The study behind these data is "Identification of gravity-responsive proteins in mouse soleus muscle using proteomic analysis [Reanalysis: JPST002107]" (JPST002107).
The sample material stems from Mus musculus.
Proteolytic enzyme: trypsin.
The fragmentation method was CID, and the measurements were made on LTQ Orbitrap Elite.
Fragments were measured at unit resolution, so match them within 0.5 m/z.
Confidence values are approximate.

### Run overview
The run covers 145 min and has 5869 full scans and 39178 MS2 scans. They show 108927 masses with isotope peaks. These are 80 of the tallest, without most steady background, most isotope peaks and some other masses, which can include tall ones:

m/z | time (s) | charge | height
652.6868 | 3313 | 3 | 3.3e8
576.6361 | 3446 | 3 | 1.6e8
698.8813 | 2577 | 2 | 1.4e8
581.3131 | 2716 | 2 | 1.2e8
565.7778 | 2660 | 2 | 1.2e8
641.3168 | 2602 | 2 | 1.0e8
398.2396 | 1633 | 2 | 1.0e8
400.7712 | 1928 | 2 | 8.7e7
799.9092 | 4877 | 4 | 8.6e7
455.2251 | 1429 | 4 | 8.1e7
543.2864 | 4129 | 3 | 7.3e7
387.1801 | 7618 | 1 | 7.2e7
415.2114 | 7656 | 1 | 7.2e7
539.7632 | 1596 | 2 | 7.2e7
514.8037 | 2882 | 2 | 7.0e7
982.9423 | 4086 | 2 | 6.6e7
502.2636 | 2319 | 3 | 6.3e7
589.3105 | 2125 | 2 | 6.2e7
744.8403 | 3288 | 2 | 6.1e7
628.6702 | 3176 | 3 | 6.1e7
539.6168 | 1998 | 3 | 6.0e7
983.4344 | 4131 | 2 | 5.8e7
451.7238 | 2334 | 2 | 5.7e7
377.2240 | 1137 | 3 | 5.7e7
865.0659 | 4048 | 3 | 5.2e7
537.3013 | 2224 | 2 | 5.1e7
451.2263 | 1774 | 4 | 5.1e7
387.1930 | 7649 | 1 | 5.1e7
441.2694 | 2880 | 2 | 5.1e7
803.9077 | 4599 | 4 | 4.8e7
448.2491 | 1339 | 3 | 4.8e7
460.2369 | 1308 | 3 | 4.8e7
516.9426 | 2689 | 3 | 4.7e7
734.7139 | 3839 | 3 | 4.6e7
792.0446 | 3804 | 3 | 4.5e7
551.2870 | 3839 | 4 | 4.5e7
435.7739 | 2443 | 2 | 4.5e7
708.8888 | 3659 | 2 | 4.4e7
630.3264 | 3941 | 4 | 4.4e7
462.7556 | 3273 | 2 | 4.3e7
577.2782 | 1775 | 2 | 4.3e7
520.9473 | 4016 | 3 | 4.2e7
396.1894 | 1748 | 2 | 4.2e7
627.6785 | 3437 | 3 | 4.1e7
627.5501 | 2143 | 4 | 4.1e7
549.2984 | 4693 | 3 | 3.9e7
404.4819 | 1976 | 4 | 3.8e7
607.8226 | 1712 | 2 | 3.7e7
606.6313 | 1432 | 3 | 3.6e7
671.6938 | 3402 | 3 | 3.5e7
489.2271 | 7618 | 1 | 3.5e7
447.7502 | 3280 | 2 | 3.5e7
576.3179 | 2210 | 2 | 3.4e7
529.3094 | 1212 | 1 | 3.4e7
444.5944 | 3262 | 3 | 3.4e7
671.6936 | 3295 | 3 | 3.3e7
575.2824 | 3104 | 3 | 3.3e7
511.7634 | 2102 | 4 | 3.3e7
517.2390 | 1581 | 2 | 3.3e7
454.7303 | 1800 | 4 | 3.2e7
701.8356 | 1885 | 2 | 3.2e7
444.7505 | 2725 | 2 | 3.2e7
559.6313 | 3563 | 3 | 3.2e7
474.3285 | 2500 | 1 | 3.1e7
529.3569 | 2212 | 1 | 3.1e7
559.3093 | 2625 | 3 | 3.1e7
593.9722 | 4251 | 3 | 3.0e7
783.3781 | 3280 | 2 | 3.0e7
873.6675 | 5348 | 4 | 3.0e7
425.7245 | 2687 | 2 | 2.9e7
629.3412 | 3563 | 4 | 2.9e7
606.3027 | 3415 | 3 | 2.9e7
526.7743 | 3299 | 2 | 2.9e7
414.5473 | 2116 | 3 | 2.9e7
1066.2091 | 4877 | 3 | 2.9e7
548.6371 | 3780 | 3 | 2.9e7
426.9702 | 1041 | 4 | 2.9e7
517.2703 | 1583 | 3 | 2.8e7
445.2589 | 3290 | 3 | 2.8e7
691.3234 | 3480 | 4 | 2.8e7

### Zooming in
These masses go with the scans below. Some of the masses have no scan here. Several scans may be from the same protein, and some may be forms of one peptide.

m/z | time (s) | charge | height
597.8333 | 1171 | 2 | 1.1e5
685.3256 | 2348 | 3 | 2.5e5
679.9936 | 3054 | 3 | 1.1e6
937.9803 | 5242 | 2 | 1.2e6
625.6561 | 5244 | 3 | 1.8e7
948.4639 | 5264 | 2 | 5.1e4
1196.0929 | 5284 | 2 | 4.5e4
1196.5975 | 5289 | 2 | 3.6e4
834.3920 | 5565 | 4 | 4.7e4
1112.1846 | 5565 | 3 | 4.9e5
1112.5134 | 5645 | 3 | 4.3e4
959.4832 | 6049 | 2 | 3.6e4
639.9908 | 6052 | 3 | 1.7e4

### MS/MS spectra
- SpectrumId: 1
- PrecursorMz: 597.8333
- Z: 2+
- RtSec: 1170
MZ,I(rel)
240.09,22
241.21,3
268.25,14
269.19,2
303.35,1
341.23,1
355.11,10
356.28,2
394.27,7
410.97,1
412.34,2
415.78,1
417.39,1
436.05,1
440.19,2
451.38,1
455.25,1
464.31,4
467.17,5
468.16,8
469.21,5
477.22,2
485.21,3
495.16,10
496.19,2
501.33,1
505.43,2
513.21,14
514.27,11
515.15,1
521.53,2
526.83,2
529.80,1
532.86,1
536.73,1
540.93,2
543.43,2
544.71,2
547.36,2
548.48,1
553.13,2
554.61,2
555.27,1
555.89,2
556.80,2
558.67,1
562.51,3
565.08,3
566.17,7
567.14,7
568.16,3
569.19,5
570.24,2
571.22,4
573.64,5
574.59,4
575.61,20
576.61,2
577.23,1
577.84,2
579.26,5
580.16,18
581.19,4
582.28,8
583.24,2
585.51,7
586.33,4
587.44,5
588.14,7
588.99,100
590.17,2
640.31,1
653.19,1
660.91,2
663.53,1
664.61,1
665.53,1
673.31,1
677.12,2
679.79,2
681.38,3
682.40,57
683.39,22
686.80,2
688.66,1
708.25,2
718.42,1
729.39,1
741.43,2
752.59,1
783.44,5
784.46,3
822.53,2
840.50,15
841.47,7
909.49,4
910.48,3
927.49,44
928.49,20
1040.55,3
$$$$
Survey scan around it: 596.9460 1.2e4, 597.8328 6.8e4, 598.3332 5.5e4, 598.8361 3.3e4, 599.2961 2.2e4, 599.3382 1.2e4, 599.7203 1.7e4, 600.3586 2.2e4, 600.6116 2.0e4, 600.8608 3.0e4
Match: [+57.0215]-PLSGTPAPNKR [80%]
Protein: Myozenin-1 (Myoz1, Q9JK37), if the peptide is right
Peak labels: a2+ = 240.09, b2+ = 268.25, b3+ = 355.11, b3+ M+1 = 356.28, b4-H2O+ = 394.27, y9++ = 464.31, b5-H2O+ = 495.16, b5-H2O+ M+1 = 496.19, b5+ = 513.21, y4+ = 514.27, y4+ M+1 = 515.15, a6+ = 582.28, parent-H2O++ = 588.99, b7+ = 681.38, y6+ = 682.40, y6+ M+1 = 683.39, y7+ = 783.44, y7+ M+1 = 784.46, y8+ = 840.50, y8+ M+1 = 841.47, y9-H2O+ = 909.49, y9+ = 927.49, y9+ M+1 = 928.49, y10+ = 1040.55

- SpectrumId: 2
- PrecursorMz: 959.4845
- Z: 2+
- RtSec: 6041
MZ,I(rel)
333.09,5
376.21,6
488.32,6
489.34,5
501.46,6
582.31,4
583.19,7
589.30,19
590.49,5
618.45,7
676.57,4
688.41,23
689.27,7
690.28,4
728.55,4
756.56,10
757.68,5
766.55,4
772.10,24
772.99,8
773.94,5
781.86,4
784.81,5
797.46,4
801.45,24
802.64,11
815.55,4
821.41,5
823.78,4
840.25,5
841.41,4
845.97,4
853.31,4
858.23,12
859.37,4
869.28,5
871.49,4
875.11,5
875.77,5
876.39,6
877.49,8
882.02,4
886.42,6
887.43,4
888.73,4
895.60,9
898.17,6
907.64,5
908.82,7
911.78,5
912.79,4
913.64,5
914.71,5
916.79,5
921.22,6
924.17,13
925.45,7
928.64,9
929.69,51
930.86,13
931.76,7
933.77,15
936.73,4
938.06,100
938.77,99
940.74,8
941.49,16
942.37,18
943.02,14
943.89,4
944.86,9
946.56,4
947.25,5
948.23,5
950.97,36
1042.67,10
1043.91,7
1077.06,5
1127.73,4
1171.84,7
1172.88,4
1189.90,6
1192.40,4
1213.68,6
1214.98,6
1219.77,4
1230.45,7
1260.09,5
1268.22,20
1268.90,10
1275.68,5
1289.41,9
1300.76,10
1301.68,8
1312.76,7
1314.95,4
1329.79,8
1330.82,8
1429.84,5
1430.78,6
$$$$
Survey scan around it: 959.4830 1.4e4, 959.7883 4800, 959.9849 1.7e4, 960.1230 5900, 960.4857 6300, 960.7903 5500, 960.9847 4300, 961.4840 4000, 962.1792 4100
Match: [+43.0058]-C[+57.0215]GDLEEELKIVTNNLK [85%]
Protein: Tropomyosin beta chain (Tpm2, P58774)
Peak labels: b3+ = 376.21, y4+ = 488.32, y5+ = 589.30, y5+ M+1 = 590.49, y6+ = 688.41, y6+ M+1 = 689.27, y13++ = 772.10, y7+ = 801.45, y7+ M+1 = 802.64, b7-H2O+ or y15++ = 858.23, b7+ = 876.39, y8+ = 929.69, y8+ M+1 = 930.86, parent-H2O++ = 950.97, y9+ = 1042.67, y11+ = 1300.76, y12+ = 1429.84, b12+ = 1430.78

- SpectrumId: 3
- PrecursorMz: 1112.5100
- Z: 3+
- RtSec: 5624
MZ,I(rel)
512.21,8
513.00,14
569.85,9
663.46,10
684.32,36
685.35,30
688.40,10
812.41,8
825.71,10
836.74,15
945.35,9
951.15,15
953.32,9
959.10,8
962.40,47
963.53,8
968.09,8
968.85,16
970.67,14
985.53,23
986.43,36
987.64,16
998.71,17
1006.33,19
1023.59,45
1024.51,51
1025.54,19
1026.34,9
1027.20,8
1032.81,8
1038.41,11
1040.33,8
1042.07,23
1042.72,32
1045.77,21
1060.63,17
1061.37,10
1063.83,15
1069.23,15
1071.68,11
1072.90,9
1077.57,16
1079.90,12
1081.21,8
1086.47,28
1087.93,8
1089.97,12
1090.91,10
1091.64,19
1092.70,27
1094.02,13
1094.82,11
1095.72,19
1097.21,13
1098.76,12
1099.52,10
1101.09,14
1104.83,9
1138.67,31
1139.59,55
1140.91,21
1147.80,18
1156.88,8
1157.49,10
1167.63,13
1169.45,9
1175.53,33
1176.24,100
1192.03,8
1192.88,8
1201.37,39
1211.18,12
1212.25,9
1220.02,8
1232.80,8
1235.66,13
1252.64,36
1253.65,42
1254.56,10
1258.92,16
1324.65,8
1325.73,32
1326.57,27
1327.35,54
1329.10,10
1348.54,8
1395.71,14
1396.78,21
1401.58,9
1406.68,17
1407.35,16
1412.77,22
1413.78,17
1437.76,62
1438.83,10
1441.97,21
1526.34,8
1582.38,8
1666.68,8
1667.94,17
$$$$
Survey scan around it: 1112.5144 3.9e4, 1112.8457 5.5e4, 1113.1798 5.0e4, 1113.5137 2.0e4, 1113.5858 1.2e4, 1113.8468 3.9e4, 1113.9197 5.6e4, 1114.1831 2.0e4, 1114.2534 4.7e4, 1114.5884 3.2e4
Match: ALGALVDN[+0.9840]C[+57.0215]APGLC[+57.0215]PDWEAWDPNQPVQNAR [65%] / ALGALVDNC[+57.0215]APGLC[+57.0215]PDWEAWDPN[+0.9840]QPVQNAR [5%]
Protein: Filamin-C (Flnc, Q8VHX6), if the peptide is right
Peak labels for the first candidate: y9++ = 512.21, y6+ = 684.32, y7+ = 812.41, y16++ = 962.40, b10+ = 986.43, y9+ = 1023.59, y17++ = 1042.07, y18++ = 1098.76, y10+ = 1138.67, y20++ = 1175.53, y21++ = 1211.18, b13-H2O+ = 1235.66, b13+ = 1253.65, b13+ M+1 = 1254.56, y11+ = 1324.65, y23++ = 1348.54, y12+ = 1395.71

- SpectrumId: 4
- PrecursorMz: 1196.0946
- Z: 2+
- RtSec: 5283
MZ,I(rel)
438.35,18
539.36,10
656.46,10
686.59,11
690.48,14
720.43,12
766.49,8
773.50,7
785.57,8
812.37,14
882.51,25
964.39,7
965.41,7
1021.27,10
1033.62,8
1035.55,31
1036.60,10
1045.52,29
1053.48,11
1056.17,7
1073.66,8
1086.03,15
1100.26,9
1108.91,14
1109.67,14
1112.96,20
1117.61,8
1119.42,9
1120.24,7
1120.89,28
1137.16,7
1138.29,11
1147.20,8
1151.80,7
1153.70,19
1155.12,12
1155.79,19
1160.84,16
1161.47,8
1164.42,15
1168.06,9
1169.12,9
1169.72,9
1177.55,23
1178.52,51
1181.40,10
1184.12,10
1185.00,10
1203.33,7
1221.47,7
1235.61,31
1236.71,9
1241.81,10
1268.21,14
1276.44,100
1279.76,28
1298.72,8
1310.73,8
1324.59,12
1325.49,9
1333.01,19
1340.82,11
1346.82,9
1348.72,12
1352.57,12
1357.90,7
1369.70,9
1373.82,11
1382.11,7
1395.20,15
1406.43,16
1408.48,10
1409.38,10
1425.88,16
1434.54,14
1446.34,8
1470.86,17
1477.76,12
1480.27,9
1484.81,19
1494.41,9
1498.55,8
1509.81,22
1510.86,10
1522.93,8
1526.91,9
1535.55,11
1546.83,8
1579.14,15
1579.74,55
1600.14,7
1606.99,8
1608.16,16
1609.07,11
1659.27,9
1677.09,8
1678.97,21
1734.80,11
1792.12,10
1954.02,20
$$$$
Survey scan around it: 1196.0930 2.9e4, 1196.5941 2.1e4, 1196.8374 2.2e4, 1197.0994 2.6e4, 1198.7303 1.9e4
Match: NIDGEALVGNESFYPVFTPPPK [99%]
Protein: AMP deaminase 1 (Ampd1, Q3V1D3)
Peak labels: y4+ = 438.35, y5+ = 539.36, y6+ = 686.59, y7+ = 785.57, b8+ = 812.37, y8+ = 882.51, y9+ = 1045.52, y20-H2O++ = 1073.66, y11+ = 1279.76, b13+ = 1346.82, b14+ = 1509.81, b14+ M+1 = 1510.86, y13+ = 1522.93, y14+ = 1579.74, y15+ = 1678.97, y16+ = 1792.12, b18+ = 1954.02

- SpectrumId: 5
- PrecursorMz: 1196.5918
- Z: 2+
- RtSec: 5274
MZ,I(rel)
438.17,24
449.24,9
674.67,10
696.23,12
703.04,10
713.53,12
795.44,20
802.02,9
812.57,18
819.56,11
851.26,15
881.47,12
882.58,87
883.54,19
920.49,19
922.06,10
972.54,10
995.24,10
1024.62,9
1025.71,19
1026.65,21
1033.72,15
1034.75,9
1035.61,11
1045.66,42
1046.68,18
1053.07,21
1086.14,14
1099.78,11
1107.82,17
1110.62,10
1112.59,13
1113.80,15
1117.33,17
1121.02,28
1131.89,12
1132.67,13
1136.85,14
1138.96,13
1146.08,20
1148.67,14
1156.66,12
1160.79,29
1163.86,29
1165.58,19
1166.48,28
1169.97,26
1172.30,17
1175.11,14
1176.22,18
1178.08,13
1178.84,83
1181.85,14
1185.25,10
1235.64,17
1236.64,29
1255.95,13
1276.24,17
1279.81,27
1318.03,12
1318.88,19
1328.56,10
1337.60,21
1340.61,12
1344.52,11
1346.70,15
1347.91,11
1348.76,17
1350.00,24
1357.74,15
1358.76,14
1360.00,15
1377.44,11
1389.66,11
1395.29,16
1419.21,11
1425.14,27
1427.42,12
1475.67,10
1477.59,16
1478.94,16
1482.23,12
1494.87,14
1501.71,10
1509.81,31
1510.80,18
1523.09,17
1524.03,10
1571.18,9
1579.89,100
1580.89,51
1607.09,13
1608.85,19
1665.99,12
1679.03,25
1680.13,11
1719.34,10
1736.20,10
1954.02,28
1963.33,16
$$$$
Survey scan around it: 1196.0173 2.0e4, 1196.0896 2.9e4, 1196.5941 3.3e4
Match: NIDGEALVGNESFYPVFTPPPK picked at isotope +1 [75%]
Protein: AMP deaminase 1 (Ampd1, Q3V1D3), if the peptide is right
Peak labels: b7+ = 713.53, b8-NH3+ = 795.44, b8+ = 812.57, y8+ = 882.58, y8+ M+1 = 883.54, y9+ = 1045.66, y9+ M+1 = 1046.68, b11+ = 1112.59, y11+ = 1279.81, b13+ = 1346.70, b14+ = 1509.81, b14+ M+1 = 1510.80, y14+ = 1579.89, y14+ M+1 = 1580.89, y15+ = 1679.03, y15+ M+1 = 1680.13, b18+ = 1954.02

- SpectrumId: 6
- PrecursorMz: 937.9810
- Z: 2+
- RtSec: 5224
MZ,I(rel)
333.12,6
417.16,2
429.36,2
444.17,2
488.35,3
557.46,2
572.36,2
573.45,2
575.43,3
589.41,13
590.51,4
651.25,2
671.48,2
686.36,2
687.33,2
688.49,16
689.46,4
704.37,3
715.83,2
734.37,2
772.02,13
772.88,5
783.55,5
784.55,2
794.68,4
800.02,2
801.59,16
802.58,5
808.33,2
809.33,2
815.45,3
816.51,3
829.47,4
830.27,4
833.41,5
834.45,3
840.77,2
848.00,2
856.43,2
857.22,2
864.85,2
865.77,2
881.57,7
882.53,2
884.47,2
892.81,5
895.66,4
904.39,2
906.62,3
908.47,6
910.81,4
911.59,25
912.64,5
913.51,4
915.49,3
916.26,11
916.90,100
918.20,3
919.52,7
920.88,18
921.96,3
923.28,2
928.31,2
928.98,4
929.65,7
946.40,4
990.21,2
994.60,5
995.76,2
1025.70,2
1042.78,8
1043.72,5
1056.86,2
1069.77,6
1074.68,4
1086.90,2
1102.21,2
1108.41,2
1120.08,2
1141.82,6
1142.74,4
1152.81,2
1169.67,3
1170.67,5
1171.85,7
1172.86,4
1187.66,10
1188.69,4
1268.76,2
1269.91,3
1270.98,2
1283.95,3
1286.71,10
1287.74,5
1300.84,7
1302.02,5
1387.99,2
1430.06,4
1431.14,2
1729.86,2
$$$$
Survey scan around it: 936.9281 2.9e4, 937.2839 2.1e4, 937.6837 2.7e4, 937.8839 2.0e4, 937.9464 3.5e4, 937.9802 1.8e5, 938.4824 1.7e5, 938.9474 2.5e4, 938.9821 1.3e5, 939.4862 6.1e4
Against scan 2, this peptide measures about 43.01 Da lighter. The peaks in common include that scan's y4+, y5+, y6+, y7+, y8+, y9+, y11+ and y13++. Shifted by that mass: scan 2's b3+ to 333.12, b7+ to 833.41.
Match: C[+57.0215]GDLEEELKIVTNNLK [99%]
Protein: Tropomyosin beta chain (Tpm2, P58774)
Peak labels: b3+ = 333.12, y4+ = 488.35, y5-NH3+ = 572.36, b5+ = 575.43, y5+ = 589.41, y5+ M+1 = 590.51, b6-H2O+ = 686.36, y6+ = 688.49, y6+ M+1 = 689.46, b6+ = 704.37, y13++ = 772.02, y7-H2O+ = 783.55, y7+ = 801.59, y7+ M+1 = 802.58, b7-H2O+ = 815.45, b7+ = 833.41, b7+ M+1 = 834.45, y8-H2O+ = 911.59, y8+ = 929.65, b8+ = 946.40, y9+ = 1042.78, y9+ M+1 = 1043.72, b9+ = 1074.68, b10-H2O+ = 1169.67, b10-NH3+ = 1170.67, y10+ = 1171.85, y10+ M+1 = 1172.86, b10+ = 1187.66, b10+ M+1 = 1188.69, b11+ = 1286.71, b11+ M+1 = 1287.74, y11+ = 1300.84, y11+ M+1 = 1302.02

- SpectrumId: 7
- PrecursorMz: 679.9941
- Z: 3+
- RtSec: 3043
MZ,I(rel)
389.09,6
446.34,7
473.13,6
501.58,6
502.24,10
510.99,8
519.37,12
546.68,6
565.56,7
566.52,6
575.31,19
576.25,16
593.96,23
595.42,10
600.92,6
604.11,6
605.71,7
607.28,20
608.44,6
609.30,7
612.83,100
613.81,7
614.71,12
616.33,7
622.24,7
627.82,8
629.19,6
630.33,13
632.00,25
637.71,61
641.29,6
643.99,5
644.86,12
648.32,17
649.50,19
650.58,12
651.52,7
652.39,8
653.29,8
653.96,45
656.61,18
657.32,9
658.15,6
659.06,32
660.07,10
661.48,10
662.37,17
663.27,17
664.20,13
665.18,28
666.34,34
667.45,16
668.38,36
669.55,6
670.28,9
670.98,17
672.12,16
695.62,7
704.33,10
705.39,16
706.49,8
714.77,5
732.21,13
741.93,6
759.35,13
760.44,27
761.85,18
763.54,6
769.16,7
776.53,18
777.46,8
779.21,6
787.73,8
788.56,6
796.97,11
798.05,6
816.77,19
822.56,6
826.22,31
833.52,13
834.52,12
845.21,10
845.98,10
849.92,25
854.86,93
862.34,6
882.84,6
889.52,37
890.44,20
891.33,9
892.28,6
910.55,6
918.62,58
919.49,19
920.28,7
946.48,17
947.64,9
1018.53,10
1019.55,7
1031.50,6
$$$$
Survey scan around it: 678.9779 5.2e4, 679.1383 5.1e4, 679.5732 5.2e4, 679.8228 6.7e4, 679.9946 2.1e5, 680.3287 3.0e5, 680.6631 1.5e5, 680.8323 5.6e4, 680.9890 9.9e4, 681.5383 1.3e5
Match: AMKDEEK[+57.0215]MELQEMQLK [40%] / AMKDEEKM[+57.0215]ELQEMQLK [30%]
Protein: Tropomyosin beta chain (Tpm2, P58774), if the peptide is right
Peak labels for the first candidate: b4+ = 446.34, b8++ = 510.99, y4+ = 519.37, y14+++ = 612.83, b10++ = 632.00, y5+ = 648.32, b6+ = 704.33, b12++ = 760.44, y6+ = 776.53, y6+ M+1 = 777.46, y12++ = 796.97, b13++ = 826.22, y13++ = 854.86, y7+ or b7+ = 889.52, y14++ = 918.62, b15++ = 946.48, y8+ = 1018.53, y8+ M+1 = 1019.55

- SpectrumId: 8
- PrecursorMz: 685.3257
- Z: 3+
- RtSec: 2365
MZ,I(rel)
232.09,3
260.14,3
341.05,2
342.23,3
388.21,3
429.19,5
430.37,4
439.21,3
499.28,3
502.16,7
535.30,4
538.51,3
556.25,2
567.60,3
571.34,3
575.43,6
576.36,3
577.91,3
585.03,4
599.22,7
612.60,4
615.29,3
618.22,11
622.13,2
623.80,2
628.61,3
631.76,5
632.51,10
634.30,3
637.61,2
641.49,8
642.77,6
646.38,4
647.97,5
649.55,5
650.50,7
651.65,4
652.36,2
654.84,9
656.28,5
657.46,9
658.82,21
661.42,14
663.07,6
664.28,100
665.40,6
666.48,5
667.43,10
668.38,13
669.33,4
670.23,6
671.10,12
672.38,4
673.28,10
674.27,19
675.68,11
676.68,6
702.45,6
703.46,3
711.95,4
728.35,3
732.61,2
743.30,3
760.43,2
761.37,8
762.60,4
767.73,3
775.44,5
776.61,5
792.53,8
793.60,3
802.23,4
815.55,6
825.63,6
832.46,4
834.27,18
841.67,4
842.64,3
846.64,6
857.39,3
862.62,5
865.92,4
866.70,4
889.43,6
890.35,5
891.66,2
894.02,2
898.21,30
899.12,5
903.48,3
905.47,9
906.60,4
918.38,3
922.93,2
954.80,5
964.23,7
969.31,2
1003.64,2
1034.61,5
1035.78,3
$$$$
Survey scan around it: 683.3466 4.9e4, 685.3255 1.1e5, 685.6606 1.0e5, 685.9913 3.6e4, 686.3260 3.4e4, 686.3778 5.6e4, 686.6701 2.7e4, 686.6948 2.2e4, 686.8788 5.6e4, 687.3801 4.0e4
Match: [+57.0215]-AMKDEEKMELQEM[+15.9949]QLK [60%] / AMK[+57.0215]DEEKMELQEM[+15.9949]QLK [5%]
Protein: Tropomyosin beta chain (Tpm2, P58774), if the peptide is right
Peak labels for the first candidate: y4+ = 535.30, y5+ = 664.28, y5+ M+1 = 665.40, b6+ = 761.37, y6+ = 792.53, y6+ M+1 = 793.60, y13++ or b13++ = 834.27, y14++ or b14++ = 898.21, y7+ = 905.47, y7+ M+1 = 906.60, y8+ = 1034.61, y8+ M+1 = 1035.78

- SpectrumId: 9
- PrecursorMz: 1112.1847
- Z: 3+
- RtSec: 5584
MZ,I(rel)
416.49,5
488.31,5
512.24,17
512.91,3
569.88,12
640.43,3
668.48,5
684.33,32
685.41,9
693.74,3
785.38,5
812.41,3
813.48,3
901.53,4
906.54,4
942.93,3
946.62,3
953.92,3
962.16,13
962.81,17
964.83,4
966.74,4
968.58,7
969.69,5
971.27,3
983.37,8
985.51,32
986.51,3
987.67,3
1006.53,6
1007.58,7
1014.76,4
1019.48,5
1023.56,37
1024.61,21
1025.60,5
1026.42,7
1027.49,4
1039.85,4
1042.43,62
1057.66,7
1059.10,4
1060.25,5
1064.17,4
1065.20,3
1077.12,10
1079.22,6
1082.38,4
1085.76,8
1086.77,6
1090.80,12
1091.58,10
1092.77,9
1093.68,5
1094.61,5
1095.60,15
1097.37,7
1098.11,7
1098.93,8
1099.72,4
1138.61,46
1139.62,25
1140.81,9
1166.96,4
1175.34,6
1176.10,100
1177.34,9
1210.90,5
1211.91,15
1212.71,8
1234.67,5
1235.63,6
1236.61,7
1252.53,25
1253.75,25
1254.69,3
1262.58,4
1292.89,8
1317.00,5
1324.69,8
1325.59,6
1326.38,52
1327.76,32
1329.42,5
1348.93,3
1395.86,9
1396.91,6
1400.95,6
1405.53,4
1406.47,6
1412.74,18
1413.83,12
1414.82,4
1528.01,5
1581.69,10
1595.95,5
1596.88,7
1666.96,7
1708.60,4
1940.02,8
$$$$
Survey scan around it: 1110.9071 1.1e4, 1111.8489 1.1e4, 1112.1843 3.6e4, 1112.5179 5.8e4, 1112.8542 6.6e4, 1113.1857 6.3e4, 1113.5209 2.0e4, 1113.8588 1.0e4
Match: ALGALVDNC[+57.0215]APGLC[+57.0215]PDWEAWDPNQPVQNAR [99%]
Protein: Filamin-C (Flnc, Q8VHX6)
Peak labels: y4+ = 488.31, y9++ = 512.24, y10++ = 569.88, b7+ = 640.43, y6+ = 684.33, y6+ M+1 = 685.41, y7+ = 812.41, y16++ = 962.16, b10-NH3+ = 968.58, b10+ = 985.51, b10+ M+1 = 986.51, y9+ = 1023.56, y9+ M+1 = 1024.61, y17++ = 1042.43, y10+ = 1138.61, b13-H2O+ = 1234.67, b13-NH3+ = 1235.63, b13+ = 1252.53, y11+ = 1324.69, y11+ M+1 = 1325.59, b24++ = 1326.38, y12+ = 1395.86, y12+ M+1 = 1396.91, b14+ = 1412.74, b14+ M+1 = 1413.83, b18+ = 1940.02

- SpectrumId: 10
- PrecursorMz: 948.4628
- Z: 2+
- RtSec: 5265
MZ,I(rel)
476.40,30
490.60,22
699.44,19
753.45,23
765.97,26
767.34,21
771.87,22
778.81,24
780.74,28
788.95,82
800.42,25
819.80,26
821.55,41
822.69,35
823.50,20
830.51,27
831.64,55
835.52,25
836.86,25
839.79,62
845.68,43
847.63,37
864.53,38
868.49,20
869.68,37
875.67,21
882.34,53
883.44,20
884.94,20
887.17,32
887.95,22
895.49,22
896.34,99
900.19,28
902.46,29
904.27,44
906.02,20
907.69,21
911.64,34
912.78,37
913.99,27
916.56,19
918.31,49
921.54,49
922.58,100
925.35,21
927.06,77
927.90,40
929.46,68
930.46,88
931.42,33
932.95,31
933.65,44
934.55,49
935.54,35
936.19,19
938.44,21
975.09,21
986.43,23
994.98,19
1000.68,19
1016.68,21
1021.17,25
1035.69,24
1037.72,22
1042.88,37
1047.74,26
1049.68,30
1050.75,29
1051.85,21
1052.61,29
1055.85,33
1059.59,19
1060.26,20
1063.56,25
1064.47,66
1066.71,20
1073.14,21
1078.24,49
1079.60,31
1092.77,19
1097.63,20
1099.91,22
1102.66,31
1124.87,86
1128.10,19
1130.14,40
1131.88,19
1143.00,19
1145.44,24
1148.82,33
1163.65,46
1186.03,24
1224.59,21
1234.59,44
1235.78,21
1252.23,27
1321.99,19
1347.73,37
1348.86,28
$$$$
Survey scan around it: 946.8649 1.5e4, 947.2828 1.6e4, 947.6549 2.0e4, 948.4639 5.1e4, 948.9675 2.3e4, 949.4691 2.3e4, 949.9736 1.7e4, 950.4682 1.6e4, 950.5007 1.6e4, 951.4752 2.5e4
Match: YKAISEELDNALNDITS [99%]
Protein: Tropomyosin beta chain (Tpm2, P58774)
Peak labels: b4+ = 476.40, b7+ = 821.55, y8-NH3+ = 830.51, y8+ = 847.63, b8-H2O+ = 916.56, b8+ = 934.55, b8+ M+1 = 935.54, b9+ = 1049.68, b10+ = 1163.65, b11+ = 1234.59, b11+ M+1 = 1235.78, b12+ = 1347.73, b12+ M+1 = 1348.86

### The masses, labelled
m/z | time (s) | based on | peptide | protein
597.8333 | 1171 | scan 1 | [+57.0215]-PLSGTPAPNKR (uncertain) | Myoz1, if the peptide is right
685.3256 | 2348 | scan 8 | [+57.0215]-AMKDEEKMELQEM[+15.9949]QLK (uncertain) | Tpm2, if the peptide is right
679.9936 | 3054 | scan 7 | AMKDEEK[+57.0215]MELQEMQLK (only a guess) | Tpm2, if the peptide is right
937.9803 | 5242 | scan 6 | C[+57.0215]GDLEEELKIVTNNLK | Tpm2
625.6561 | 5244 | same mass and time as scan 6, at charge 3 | C[+57.0215]GDLEEELKIVTNNLK | Tpm2
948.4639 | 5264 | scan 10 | YKAISEELDNALNDITS | Tpm2
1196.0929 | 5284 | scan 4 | NIDGEALVGNESFYPVFTPPPK | Ampd1
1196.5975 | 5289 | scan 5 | NIDGEALVGNESFYPVFTPPPK picked at isotope +1 (uncertain) | Ampd1, if the peptide is right
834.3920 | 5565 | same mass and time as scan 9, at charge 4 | ALGALVDNC[+57.0215]APGLC[+57.0215]PDWEAWDPNQPVQNAR | Flnc
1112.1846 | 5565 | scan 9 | ALGALVDNC[+57.0215]APGLC[+57.0215]PDWEAWDPNQPVQNAR | Flnc
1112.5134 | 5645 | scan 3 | ALGALVDN[+0.9840]C[+57.0215]APGLC[+57.0215]PDWEAWDPNQPVQNAR (uncertain) | Flnc, if the peptide is right
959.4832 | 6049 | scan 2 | [+43.0058]-C[+57.0215]GDLEEELKIVTNNLK | Tpm2
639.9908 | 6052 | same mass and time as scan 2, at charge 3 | [+43.0058]-C[+57.0215]GDLEEELKIVTNNLK | Tpm2

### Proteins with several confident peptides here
- Scans 2, 6 and 10: 2 peptides of Tropomyosin beta chain (Tpm2, P58774). These scans cover residues 190-205 and 267-283 of its 284 residues. Scans 7 and 8 may belong here too.